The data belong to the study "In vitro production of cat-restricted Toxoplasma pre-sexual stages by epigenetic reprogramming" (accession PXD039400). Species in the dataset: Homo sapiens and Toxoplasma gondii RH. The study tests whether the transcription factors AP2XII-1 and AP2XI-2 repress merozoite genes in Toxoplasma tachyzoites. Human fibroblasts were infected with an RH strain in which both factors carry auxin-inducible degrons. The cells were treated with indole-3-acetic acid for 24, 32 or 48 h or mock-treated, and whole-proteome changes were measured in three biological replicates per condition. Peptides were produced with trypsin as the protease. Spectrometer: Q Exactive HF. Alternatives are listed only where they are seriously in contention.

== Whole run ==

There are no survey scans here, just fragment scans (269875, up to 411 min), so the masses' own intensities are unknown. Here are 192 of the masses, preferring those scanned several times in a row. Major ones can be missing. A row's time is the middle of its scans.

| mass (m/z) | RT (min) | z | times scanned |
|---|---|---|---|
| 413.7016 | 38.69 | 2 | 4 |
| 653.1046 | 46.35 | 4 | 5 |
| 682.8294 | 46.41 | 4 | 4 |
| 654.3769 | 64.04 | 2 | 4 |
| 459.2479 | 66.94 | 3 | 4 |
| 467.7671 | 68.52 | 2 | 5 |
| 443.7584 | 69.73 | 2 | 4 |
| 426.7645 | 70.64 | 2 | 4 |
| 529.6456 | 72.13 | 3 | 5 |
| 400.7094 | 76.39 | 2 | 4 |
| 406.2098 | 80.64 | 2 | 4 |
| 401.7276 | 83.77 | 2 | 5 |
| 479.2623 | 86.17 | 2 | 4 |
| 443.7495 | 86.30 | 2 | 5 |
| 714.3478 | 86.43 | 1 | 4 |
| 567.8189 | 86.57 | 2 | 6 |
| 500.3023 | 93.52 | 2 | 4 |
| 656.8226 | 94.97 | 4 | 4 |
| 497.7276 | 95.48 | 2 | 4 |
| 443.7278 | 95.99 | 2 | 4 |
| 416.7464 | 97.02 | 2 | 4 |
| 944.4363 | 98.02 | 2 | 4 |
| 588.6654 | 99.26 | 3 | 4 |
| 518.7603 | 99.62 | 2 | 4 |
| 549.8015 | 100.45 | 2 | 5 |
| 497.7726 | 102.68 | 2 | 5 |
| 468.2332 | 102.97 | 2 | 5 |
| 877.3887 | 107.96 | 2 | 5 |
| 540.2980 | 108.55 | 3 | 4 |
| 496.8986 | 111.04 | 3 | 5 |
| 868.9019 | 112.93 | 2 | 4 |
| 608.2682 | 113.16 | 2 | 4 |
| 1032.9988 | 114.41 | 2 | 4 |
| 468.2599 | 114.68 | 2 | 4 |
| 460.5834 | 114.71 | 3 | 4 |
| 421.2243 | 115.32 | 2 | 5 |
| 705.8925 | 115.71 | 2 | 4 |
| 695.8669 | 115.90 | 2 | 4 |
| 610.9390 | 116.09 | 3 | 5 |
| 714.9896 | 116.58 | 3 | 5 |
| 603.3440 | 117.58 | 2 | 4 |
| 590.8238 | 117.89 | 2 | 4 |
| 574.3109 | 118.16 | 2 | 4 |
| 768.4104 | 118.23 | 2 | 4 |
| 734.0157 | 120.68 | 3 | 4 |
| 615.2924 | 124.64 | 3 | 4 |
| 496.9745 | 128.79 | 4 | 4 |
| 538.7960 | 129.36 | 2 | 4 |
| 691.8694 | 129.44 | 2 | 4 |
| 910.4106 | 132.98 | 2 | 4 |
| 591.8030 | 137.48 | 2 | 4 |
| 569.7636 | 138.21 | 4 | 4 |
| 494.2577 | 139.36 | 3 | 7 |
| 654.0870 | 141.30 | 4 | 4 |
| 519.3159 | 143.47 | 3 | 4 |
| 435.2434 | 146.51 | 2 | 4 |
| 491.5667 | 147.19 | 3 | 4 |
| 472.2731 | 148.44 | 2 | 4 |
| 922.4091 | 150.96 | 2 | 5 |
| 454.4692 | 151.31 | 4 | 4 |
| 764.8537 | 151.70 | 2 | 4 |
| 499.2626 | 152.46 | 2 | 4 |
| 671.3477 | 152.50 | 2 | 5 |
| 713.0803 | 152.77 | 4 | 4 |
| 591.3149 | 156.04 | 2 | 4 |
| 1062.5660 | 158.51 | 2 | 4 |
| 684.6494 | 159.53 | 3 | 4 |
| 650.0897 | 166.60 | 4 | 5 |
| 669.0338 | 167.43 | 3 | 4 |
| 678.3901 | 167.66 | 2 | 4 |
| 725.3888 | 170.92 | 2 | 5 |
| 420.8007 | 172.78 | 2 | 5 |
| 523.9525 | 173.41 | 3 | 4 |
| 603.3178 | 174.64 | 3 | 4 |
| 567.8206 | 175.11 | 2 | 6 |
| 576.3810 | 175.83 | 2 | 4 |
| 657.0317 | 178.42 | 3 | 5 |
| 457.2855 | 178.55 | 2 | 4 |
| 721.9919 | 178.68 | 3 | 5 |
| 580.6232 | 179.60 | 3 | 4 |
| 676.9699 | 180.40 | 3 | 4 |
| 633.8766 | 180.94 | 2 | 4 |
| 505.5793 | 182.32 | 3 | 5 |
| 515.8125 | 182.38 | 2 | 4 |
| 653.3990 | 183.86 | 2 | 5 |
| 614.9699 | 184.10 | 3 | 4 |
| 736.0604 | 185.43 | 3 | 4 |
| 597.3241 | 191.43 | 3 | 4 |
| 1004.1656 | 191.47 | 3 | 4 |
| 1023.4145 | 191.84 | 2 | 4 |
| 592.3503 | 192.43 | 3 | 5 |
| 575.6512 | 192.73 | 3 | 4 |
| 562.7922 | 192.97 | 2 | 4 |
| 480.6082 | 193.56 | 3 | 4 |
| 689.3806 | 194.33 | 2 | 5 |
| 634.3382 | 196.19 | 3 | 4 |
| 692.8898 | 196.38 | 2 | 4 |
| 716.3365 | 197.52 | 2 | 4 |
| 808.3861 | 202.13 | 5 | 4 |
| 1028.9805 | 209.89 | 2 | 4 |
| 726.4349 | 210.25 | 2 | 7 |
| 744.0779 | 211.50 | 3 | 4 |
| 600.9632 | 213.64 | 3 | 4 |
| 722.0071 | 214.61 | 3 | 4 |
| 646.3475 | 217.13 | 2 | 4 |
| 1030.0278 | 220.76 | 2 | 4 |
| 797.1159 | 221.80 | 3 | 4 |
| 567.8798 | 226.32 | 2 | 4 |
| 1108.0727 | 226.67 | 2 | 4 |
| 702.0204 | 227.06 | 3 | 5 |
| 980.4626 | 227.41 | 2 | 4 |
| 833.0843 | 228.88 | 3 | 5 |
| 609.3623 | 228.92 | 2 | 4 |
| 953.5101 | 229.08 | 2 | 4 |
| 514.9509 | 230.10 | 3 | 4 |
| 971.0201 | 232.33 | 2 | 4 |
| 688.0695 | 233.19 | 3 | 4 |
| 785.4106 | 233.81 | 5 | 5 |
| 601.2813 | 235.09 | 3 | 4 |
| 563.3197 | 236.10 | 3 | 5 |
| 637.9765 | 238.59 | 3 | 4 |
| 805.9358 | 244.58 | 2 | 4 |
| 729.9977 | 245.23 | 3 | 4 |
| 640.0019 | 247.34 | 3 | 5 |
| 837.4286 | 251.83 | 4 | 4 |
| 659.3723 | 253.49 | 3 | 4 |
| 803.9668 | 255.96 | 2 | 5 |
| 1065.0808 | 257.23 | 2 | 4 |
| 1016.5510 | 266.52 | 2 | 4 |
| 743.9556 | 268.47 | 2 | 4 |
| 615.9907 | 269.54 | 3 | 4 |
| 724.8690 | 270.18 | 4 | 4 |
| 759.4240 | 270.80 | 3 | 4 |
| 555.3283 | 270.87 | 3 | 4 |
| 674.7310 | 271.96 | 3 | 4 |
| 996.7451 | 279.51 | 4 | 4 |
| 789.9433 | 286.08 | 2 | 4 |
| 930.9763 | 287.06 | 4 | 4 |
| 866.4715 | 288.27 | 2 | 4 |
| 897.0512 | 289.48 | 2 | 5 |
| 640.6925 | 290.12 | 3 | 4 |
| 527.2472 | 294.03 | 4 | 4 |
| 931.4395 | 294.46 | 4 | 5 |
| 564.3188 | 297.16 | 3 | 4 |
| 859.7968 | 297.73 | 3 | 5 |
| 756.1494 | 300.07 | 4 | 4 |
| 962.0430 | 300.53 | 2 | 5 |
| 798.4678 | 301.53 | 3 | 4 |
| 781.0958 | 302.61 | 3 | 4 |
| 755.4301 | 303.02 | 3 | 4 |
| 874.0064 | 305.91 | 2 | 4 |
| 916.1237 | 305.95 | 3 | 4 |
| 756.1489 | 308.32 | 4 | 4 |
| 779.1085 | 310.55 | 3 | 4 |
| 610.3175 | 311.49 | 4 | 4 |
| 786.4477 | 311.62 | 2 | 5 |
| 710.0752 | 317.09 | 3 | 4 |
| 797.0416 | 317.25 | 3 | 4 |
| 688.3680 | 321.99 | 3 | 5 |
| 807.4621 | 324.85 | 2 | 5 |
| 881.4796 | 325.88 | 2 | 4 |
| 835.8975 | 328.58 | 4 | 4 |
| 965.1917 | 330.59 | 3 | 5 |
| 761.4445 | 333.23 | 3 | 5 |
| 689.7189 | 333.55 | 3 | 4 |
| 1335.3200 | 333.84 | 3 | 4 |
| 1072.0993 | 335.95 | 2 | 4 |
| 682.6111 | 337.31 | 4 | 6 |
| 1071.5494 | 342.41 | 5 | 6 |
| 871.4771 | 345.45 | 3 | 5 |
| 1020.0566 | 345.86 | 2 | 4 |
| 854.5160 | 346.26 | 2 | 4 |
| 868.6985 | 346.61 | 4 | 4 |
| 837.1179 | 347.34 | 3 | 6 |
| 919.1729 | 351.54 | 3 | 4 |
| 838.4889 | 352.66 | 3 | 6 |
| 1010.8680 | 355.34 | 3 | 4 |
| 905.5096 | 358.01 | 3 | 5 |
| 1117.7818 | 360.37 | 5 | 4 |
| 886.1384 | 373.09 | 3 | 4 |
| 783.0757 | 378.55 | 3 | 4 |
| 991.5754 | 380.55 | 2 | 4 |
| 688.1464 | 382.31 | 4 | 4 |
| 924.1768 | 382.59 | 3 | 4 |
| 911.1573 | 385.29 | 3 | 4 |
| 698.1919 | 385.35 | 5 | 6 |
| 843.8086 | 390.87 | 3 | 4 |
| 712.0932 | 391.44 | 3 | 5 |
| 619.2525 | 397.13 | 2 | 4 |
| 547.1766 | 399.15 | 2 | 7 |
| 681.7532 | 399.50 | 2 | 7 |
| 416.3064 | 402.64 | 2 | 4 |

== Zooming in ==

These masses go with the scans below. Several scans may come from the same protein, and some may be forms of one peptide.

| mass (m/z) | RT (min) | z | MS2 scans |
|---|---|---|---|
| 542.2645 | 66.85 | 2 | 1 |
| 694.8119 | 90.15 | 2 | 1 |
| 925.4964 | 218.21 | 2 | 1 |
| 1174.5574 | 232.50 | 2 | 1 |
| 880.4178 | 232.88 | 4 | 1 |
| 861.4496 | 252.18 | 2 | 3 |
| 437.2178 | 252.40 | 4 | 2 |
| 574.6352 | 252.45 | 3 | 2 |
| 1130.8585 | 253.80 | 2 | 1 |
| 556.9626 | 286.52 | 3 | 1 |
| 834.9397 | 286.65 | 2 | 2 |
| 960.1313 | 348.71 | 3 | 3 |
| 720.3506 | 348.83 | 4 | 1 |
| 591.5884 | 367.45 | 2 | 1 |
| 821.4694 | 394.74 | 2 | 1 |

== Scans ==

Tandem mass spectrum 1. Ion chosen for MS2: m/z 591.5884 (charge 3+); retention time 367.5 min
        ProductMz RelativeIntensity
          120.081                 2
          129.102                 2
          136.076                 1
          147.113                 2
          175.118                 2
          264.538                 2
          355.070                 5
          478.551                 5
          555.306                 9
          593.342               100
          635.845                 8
Fragment ions:
147.113	y1 +K
593.342	y5
129.102	y1-18
Proposed sequence: LGC(+57.02)GEGGC(+57.02)GAC(+57.02)TVM(+15.99)LSK
How sure: 0.60
Could also be: none in contention
From: Xanthine dehydrogenase/oxidase (XDH, P47989, Homo sapiens), if the peptide is right

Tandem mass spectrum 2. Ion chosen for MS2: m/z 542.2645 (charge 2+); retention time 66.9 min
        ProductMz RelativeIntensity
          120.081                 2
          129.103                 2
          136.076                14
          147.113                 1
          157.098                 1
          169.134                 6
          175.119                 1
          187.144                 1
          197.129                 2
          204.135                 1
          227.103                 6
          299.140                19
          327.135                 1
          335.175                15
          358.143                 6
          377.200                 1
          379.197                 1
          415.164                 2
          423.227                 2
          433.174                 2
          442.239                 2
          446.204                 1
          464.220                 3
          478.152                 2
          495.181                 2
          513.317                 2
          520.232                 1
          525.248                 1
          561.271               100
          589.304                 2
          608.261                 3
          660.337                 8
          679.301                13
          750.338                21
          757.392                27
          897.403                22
Fragment ions:
147.113	y1 +K
204.135	y2 +G
335.175	y3 +M
464.220	y4 +E
561.271	y5 +P
660.337	y6 +V
757.392	y7 +P
379.197	y7^2
327.135	b2 +YY
129.103	y1-18
446.204	y4-18
299.140	a2
169.134	internal PV-28
197.129	internal PV
227.103	internal PE
358.143	internal PEM
415.164	internal PEMG
423.227	internal PVPE
136.076	imm Y
Proposed sequence: YYPVPEMGK
How sure: 0.99
Could also be: none in contention
From: acid phosphatase (BN1205_070530, A0A0F7VDV9, Toxoplasma gondii)
Probable co-eluting peptide: SPFAAIC(+57.02)C(+57.02)R, charge 2, m/z 541.25; its peaks: y1 175.119, y3 495.181, y4 608.261, y5 679.301, y6 750.338, y7 897.403

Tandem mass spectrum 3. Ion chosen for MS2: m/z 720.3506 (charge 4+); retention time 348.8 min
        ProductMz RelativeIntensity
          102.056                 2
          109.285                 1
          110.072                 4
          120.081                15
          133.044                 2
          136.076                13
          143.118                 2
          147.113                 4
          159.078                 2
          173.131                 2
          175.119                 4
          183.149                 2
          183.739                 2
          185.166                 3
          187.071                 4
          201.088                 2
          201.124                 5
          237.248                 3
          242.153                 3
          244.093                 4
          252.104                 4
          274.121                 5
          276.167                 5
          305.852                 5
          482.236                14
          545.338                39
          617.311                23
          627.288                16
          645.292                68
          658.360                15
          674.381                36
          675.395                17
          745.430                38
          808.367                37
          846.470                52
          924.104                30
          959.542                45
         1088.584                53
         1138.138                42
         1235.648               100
Fragment ions:
175.119	y1 +R
276.167	y2 +T
545.338	y5 +GLV
674.381	y6 +E
745.430	y7 +A
846.470	y8 +T
959.542	y9 +L
1088.584	y10 +E
1235.648	y11 +F
482.236	b5
645.292	b6 +Y
808.367	b7 +Y
627.288	b6-18
159.078	internal TG
187.071	internal GE
201.088	internal AE
201.124	internal SL
274.121	internal C(+57.02)L
102.056	imm E
110.072	imm H
120.081	imm F
133.044	imm C(cam)
136.076	imm Y
Proposed sequence: HSGSLYYAGETGFC(+57.02)LFELTAEGLVTR
How sure: 0.90
Could also be: none in contention
From: acid phosphatase (BN1205_070530, A0A0F7VDV9, Toxoplasma gondii)

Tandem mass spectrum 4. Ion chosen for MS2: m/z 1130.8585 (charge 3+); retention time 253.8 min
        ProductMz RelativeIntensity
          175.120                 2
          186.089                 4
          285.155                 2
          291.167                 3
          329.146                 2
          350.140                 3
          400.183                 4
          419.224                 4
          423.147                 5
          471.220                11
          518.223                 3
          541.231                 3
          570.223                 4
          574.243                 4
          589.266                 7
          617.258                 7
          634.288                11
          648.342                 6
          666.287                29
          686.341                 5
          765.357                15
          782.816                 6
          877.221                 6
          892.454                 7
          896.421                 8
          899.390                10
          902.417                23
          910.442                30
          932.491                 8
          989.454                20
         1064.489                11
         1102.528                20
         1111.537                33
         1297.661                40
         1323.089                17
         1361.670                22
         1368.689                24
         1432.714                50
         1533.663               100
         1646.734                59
Fragment ions:
291.167	y3 +GSK
419.224	y5 +GA
666.287	y7 +SC(+57.02)
765.357	y8 +V
902.417	y9 +H
989.454	y10 +S
1102.528	y11 +I
1533.663	y15
1646.734	y16 +I
1111.537	y21^2
186.089	b2 +AN
285.155	b3 +V
400.183	b4 +D
471.220	b5 +A
634.288	b6 +Y
617.258	b6-17
329.146	internal NVD
Proposed sequence: ANVDAYISGYDFSLEVISDDNISHVSC(+57.02)GAGSK
How sure: 0.90
Could also be: none in contention
From: acid phosphatase (BN1205_070530, A0A0F7VDV9, Toxoplasma gondii)

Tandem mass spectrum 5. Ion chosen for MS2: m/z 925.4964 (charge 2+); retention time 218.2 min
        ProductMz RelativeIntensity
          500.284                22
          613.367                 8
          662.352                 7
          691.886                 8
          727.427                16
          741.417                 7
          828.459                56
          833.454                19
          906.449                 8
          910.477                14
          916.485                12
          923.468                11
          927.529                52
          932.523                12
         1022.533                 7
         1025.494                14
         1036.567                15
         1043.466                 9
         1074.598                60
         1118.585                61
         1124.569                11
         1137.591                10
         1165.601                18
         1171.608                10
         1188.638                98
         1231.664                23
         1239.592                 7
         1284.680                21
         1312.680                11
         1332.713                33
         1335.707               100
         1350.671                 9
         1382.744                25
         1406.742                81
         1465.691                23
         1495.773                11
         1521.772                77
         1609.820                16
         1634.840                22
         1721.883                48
Fragment ions:
500.284	y4
613.367	y5 +L
741.417	y6 +Q
828.459	y7 +S
927.529	y8 +V
1074.598	y9 +F
1188.638	y10 +N
1335.707	y11 +F
1406.742	y12 +A
1521.772	y13 +D
1634.840	y14 +I
1721.883	y15 +S
662.352	b6
923.468	b8 +NF
1022.533	b9 +V
1171.608	y10-17
1332.713	b12-18
916.485	precursor-18^2
Proposed sequence: KSIDAFNFVSQLPEVR
How sure: 0.99
Could also be: none in contention
From: acid phosphatase (BN1205_070530, A0A0F7VDV9, Toxoplasma gondii)
Probable co-eluting peptide: QLNYTIGEVPISFVDR, charge 2, m/z 925.99; its peaks: y7 833.454, y8 932.523, y10 1118.585, y11 1231.664, y13 1495.773, y14 1609.820

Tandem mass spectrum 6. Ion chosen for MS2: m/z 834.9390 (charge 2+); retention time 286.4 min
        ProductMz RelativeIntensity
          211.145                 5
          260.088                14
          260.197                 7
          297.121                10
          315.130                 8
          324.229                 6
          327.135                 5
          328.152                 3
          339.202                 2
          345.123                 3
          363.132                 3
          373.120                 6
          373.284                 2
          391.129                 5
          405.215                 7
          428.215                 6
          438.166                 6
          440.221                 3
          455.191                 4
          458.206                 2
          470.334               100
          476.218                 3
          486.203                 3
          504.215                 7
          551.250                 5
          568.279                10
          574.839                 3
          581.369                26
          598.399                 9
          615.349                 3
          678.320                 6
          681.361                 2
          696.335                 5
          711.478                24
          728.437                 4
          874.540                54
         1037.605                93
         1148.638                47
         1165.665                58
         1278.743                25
Fragment ions:
260.197	y2 +LK
373.284	y3 +L
470.334	y4 +P
598.399	y5 +Q
711.478	y6 +L
874.540	y7 +Y
1037.605	y8 +Y
1165.665	y9 +Q
1278.743	y10 +L
260.088	b3 +GDS
391.129	b4 +M
504.215	b5 +L
581.369	y5-17
1148.638	y9-17
373.120	b4-18
486.203	b5-18
363.132	a4
476.218	a5
211.145	internal PL
324.229	internal PLL
327.135	internal YY
339.202	internal LQP
405.215	internal LQY
440.221	internal YYL
455.191	internal QYY
568.279	internal LQYY
Proposed sequence: GDSMLQYYLQPLLK
How sure: 0.99
Could also be: none in contention
From: acid phosphatase (BN1205_070530, A0A0F7VDV9, Toxoplasma gondii)

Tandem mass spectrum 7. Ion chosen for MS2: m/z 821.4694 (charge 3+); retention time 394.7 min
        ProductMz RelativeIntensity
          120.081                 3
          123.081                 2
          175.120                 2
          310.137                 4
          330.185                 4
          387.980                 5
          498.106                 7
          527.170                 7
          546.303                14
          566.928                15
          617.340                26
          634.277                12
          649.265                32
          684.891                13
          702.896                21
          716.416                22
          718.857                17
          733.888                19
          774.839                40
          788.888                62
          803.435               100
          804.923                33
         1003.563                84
Fragment ions:
175.120	y1 +R
546.303	y5
617.340	y6 +A
716.416	y7 +V
803.435	y8 +S
1003.563	y10 +SL
120.081	imm F
Proposed sequence: VVGTIGLC(+57.02)IATIFLSLSVANGLSR isolated at M+1
How sure: 0.90
Could also be: none in contention
From: acid phosphatase (BN1205_070530, A0A0F7VDV9, Toxoplasma gondii)

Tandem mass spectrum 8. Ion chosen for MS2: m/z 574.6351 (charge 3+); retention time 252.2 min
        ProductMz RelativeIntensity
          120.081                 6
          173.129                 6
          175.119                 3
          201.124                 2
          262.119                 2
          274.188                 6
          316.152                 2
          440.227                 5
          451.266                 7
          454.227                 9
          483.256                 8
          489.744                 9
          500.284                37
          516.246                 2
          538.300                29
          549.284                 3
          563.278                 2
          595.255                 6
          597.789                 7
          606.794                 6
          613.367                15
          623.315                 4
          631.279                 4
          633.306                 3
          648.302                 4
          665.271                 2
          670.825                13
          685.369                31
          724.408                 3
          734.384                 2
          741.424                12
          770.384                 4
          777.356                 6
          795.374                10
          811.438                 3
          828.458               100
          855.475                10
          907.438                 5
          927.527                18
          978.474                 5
Relative to scan 5, this peptide measures about 128.09 Da lighter. Shared peaks include that scan's y4, y5, y6, y7 and y8. Shifted by that mass: scan 5's b8 to 795.374 (b7 here).
Fragment ions:
175.119	y1 +R
274.188	y2 +V
500.284	y4 +PE
613.367	y5 +L
741.424	y6 +Q
828.458	y7 +S
927.527	y8 +V
201.124	b2 +SI
316.152	b3 +D
648.302	b6 +AFN
795.374	b7 +F
483.256	y4-17
811.438	y7-17
516.246	b5-18
631.279	b6-17
777.356	b7-18
173.129	a2
262.119	internal FN
120.081	imm F
Proposed sequence: SIDAFNFVSQLPEVR
How sure: 0.99
Could also be: none in contention
From: acid phosphatase (BN1205_070530, A0A0F7VDV9, Toxoplasma gondii)

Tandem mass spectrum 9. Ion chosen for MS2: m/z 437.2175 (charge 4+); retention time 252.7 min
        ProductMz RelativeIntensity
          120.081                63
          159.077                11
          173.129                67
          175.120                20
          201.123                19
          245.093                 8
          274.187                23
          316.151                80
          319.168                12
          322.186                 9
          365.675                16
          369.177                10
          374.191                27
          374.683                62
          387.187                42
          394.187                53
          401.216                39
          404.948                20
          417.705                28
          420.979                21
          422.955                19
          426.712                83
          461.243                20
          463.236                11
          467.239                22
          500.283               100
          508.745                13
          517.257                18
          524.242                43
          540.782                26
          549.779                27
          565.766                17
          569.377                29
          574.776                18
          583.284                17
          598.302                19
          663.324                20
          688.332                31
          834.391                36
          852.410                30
Against scan 8, the neutral mass is about 23.96 Da heavier. The peaks in common include scan 8's b2, b3, y1 and y2. Moved by the same mass: scan 8's y4 to 524.242, y7 to 852.410.
Fragment ions:
175.120	y1 +R
274.187	y2 +V
524.242	y4 +PE(+23.96)
319.168	y5^2 +L
852.410	y7 +SQ
426.712	y7^2
549.779	y9^2 +FV
201.123	b2 +SI
316.151	b3 +D
387.187	b4 +A
374.191	y6-18^2
374.683	y6-17^2
417.705	y7-18^2
467.239	y8-18^2
369.177	b4-18
173.129	a2
120.081	imm F
Proposed sequence: SIDAFNFVSQLPEVR with an aluminium ion in place of three protons (+23.958 Da) (unlocalised)
How sure: 0.90
Could also be: none in contention
From: acid phosphatase (BN1205_070530, A0A0F7VDV9, Toxoplasma gondii)

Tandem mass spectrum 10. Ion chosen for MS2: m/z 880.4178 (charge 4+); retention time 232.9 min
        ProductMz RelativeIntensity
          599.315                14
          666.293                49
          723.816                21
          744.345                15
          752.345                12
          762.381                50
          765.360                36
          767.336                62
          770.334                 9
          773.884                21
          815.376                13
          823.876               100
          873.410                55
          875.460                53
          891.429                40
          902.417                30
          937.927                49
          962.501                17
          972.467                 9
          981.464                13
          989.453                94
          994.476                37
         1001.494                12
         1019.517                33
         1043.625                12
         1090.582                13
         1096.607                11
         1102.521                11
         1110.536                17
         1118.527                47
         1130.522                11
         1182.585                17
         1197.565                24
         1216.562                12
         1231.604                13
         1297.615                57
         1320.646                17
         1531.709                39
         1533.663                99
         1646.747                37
Relative to scan 4, this peptide measures about 128.09 Da heavier. Shared peaks include that scan's y7, y8, y9, y10, y11, y15 and y16. Shifted by that mass: that scan's b5 to 599.315 (b6 here), b6 to 762.381 (b7 here).
Fragment ions:
666.293	y7
765.360	y8 +V
902.417	y9 +H
989.453	y10 +S
1102.521	y11 +I
1216.562	y12 +N
723.816	y14^2 +DD
1533.663	y15 +S
767.336	y15^2
1646.747	y16 +I
823.876	y16^2
873.410	y17^2 +V
937.927	y18^2 +E
994.476	y19^2 +L
599.315	b6
762.381	b7 +Y
875.460	b8 +I
962.501	b9 +S
1019.517	b10 +G
1182.585	b11 +Y
1297.615	b12 +D
1531.709	b14 +FS
1001.494	b10-18
Proposed sequence: KANVDAYISGYDFSLEVISDDNISHVSC(+57.02)GAGSK
How sure: 0.99
Could also be: none in contention
From: acid phosphatase (BN1205_070530, A0A0F7VDV9, Toxoplasma gondii)

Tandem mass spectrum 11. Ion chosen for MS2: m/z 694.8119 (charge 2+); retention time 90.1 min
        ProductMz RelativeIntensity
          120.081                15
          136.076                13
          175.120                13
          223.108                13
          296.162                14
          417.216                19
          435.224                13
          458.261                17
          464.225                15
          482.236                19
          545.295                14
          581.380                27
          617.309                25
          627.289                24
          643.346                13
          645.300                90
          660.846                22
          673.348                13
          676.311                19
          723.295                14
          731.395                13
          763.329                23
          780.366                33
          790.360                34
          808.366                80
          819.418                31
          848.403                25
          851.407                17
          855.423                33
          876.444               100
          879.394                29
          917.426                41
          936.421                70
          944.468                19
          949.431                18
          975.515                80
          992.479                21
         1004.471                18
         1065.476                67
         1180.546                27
Compared with scan 3, the neutral mass is about 1489.76 Da lighter. Shared peaks include that scan's b5, b6 and b7.
Fragment ions:
223.108	y2 +GF
482.236	b5
645.300	b6 +Y
808.366	b7 +Y
879.394	b8 +A
936.421	b9 +G
1065.476	b10 +E
464.225	b5-18
627.289	b6-18
790.360	b7-18
617.309	a6
780.366	a7
851.407	a8
120.081	imm F
136.076	imm Y
Proposed sequence: HSGSLYYAGETGF
How sure: 0.99
Could also be: none in contention
From: acid phosphatase (BN1205_070530, A0A0F7VDV9, Toxoplasma gondii)

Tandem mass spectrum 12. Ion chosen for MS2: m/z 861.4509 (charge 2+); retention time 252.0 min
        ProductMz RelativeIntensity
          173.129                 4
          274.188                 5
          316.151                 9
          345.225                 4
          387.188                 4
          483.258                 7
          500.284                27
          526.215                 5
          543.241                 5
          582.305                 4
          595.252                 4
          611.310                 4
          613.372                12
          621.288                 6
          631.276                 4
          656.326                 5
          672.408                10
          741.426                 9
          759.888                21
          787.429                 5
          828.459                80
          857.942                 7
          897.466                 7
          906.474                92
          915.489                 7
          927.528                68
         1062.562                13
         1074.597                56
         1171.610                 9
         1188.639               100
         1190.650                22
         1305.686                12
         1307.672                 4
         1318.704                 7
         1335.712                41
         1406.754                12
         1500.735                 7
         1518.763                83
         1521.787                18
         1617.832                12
The same neutral mass as scan 8, at another charge and at about the same time. Recurring here: that scan's b3, y2, y4, y5, y6, y7 and y8.
Fragment ions:
274.188	y2 +VR
500.284	y4 +PE
613.372	y5 +L
741.426	y6 +Q
828.459	y7 +S
927.528	y8 +V
1074.597	y9 +F
1188.639	y10 +N
1335.712	y11 +F
1406.754	y12 +A
316.151	b3 +SID
387.188	b4 +A
483.258	y4-17
1171.610	y10-17
1617.832	y14-17
631.276	b6-17
173.129	a2
Proposed sequence: SIDAFNFVSQLPEVR
How sure: 0.99
Could also be: none in contention
From: acid phosphatase (BN1205_070530, A0A0F7VDV9, Toxoplasma gondii)
Probable co-eluting peptide: IEDANLIPPVPDDKFQDLVDAVR, charge 3, m/z 860.45; its peaks: y3 345.225, b5 543.241, b6 656.326, y6 672.408, y7 787.429, y8 915.489, y9 1062.562, y10 1190.650, y11 1305.686

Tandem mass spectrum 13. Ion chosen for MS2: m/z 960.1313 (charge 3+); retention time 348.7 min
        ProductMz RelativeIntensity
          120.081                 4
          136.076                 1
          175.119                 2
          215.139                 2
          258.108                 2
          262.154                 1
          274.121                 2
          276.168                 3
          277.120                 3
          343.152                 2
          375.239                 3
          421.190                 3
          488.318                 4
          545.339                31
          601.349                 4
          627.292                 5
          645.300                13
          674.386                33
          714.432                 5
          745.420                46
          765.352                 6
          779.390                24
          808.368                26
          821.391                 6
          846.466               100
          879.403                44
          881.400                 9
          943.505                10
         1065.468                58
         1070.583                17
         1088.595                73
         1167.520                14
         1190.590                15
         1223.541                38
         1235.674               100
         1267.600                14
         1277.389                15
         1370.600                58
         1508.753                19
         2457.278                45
Same neutral mass as scan 3, in a different charge state and at about the same time. The peaks in common include scan 3's y1, y2, y5, y6, y7, y8, y10 and y11.
Fragment ions:
175.119	y1 +R
276.168	y2 +T
375.239	y3 +V
488.318	y4 +L
545.339	y5 +G
674.386	y6 +E
745.420	y7 +A
846.466	y8 +T
1088.595	y10 +EL
1235.674	y11 +F
1508.753	y13 +C(+57.02)L
645.300	b6
808.368	b7 +Y
879.403	b8 +A
1065.468	b10 +GE
1223.541	b12 +TG
1370.600	b13 +F
1167.520	b21^2
1070.583	y10-18
627.292	b6-18
215.139	internal LT
258.108	internal AGE
274.121	internal C(+57.02)L
277.120	internal FE
421.190	internal FC(+57.02)L
120.081	imm F
136.076	imm Y
Proposed sequence: HSGSLYYAGETGFC(+57.02)LFELTAEGLVTR
How sure: 0.99
Could also be: none in contention
From: acid phosphatase (BN1205_070530, A0A0F7VDV9, Toxoplasma gondii)

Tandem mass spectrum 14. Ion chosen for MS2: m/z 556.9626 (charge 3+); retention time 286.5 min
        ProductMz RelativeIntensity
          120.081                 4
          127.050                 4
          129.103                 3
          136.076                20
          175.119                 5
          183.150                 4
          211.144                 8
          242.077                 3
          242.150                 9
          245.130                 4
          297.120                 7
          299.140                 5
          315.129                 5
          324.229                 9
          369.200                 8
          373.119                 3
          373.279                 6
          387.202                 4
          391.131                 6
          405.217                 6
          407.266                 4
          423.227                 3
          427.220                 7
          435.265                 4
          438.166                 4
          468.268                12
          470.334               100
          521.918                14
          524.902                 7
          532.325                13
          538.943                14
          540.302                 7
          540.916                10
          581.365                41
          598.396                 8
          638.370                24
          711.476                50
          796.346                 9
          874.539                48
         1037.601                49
The same neutral mass as scan 6, at another charge and at about the same time. Shared peaks include that scan's b4, y3, y4, y5, y6, y7 and y8.
Fragment ions:
373.279	y3 +LLK
470.334	y4 +P
598.396	y5 +Q
711.476	y6 +L
874.539	y7 +Y
1037.601	y8 +Y
391.131	b4
129.103	y1-18
581.365	y5-17
242.077	b3-18
373.119	b4-18
183.150	internal PL-28
211.144	internal PL
242.150	internal LQ
245.130	internal ML
324.229	internal PLL
405.217	internal LQY
136.076	imm Y
Proposed sequence: GDSMLQYYLQPLLK
How sure: 0.99
Could also be: none in contention
From: acid phosphatase (BN1205_070530, A0A0F7VDV9, Toxoplasma gondii)

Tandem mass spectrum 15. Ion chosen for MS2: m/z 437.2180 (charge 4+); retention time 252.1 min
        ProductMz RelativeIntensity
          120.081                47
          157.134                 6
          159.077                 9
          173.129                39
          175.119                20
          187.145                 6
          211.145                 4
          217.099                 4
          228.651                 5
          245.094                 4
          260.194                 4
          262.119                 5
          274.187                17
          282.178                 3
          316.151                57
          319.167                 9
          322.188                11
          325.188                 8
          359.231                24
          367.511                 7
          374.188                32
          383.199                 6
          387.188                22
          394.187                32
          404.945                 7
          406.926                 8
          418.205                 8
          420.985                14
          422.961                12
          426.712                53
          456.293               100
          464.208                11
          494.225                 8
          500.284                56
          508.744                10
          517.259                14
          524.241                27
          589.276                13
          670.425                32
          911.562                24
Same precursor as scan 9. Shared peaks include scan 9's b3, b4, y1, y2, y4, y5^2 and y7^2.
Fragment ions:
175.119	y1 +R
274.187	y2 +V
524.241	y4 +PE(+23.96)
319.167	y5^2 +L
383.199	y6^2 +Q
426.712	y7^2 +S
316.151	b3 +SID
387.188	b4 +A
374.188	y6-18^2
173.129	a2
211.145	internal LP
262.119	internal FN
120.081	imm F
Proposed sequence: SIDAFNFVSQLPEVR with an aluminium ion in place of three protons (+23.958 Da) (unlocalised)
How sure: 0.90
Could also be: none in contention
From: acid phosphatase (BN1205_070530, A0A0F7VDV9, Toxoplasma gondii)

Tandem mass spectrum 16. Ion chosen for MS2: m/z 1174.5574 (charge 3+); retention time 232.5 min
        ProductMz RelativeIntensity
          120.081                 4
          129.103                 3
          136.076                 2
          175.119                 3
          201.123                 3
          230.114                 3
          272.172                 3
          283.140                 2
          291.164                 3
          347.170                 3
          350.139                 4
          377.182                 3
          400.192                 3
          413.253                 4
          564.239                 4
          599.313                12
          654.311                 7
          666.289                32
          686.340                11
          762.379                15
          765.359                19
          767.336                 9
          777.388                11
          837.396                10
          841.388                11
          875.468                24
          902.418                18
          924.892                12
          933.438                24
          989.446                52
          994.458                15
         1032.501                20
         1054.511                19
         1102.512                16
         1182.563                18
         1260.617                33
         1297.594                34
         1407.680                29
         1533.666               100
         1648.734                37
Fragment ions:
291.164	y3 +GSK
666.289	y7
765.359	y8 +V
902.418	y9 +H
989.446	y10 +S
1102.512	y11 +I
1533.666	y15
767.336	y15^2
994.458	y19^2
413.253	b4
599.313	b6 +DA
762.379	b7 +Y
875.468	b8 +I
1182.563	b11 +SGY
1297.594	b12 +D
129.103	y1-18
201.123	internal IS
120.081	imm F
136.076	imm Y
Proposed sequence: KANVDAYISGYDFSLEVISDDNISHVSC(+57.02)GAGSK isolated at M+3
How sure: 0.90
Could also be: none in contention
From: acid phosphatase (BN1205_070530, A0A0F7VDV9, Toxoplasma gondii)

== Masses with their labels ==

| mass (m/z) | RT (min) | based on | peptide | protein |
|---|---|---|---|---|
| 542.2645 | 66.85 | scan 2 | YYPVPEMGK | acid phosphatase (A0A0F7VDV9) |
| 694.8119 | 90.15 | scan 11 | HSGSLYYAGETGF | acid phosphatase (A0A0F7VDV9) |
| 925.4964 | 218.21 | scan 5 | KSIDAFNFVSQLPEVR | acid phosphatase (A0A0F7VDV9) |
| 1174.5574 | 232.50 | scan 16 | KANVDAYISGYDFSLEVISDDNISHVSC(+57.02)GAGSK isolated at M+3 | acid phosphatase (A0A0F7VDV9) |
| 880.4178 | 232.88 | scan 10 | KANVDAYISGYDFSLEVISDDNISHVSC(+57.02)GAGSK | acid phosphatase (A0A0F7VDV9) |
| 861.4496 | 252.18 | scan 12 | SIDAFNFVSQLPEVR | acid phosphatase (A0A0F7VDV9) |
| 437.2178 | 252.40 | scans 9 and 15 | SIDAFNFVSQLPEVR and an aluminium ion in place of three protons (+23.958 Da), position not fixed by the fragments | acid phosphatase (A0A0F7VDV9) |
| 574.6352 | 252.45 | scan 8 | SIDAFNFVSQLPEVR | acid phosphatase (A0A0F7VDV9) |
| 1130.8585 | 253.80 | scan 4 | ANVDAYISGYDFSLEVISDDNISHVSC(+57.02)GAGSK | acid phosphatase (A0A0F7VDV9) |
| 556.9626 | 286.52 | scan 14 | GDSMLQYYLQPLLK | acid phosphatase (A0A0F7VDV9) |
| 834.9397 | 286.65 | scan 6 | GDSMLQYYLQPLLK | acid phosphatase (A0A0F7VDV9) |
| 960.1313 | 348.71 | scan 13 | HSGSLYYAGETGFC(+57.02)LFELTAEGLVTR | acid phosphatase (A0A0F7VDV9) |
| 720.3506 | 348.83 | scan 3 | HSGSLYYAGETGFC(+57.02)LFELTAEGLVTR | acid phosphatase (A0A0F7VDV9) |
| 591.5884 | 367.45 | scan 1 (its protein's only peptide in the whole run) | LGC(+57.02)GEGGC(+57.02)GAC(+57.02)TVM(+15.99)LSK (uncertain) | XDH, if the peptide is right (rests on one peptide) |
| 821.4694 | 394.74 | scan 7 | VVGTIGLC(+57.02)IATIFLSLSVANGLSR isolated at M+1 | acid phosphatase (A0A0F7VDV9) |

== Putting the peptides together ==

- Scans 2, 3, 4, 5, 6, 7, 8, 9, 10, 11, 12, 13, 14, 15 and 16: 9 peptides of acid phosphatase (BN1205_070530, A0A0F7VDV9, Toxoplasma gondii). These scans cover residues 267-313, 322-347, 371-395 and 405-428 of its 431 residues.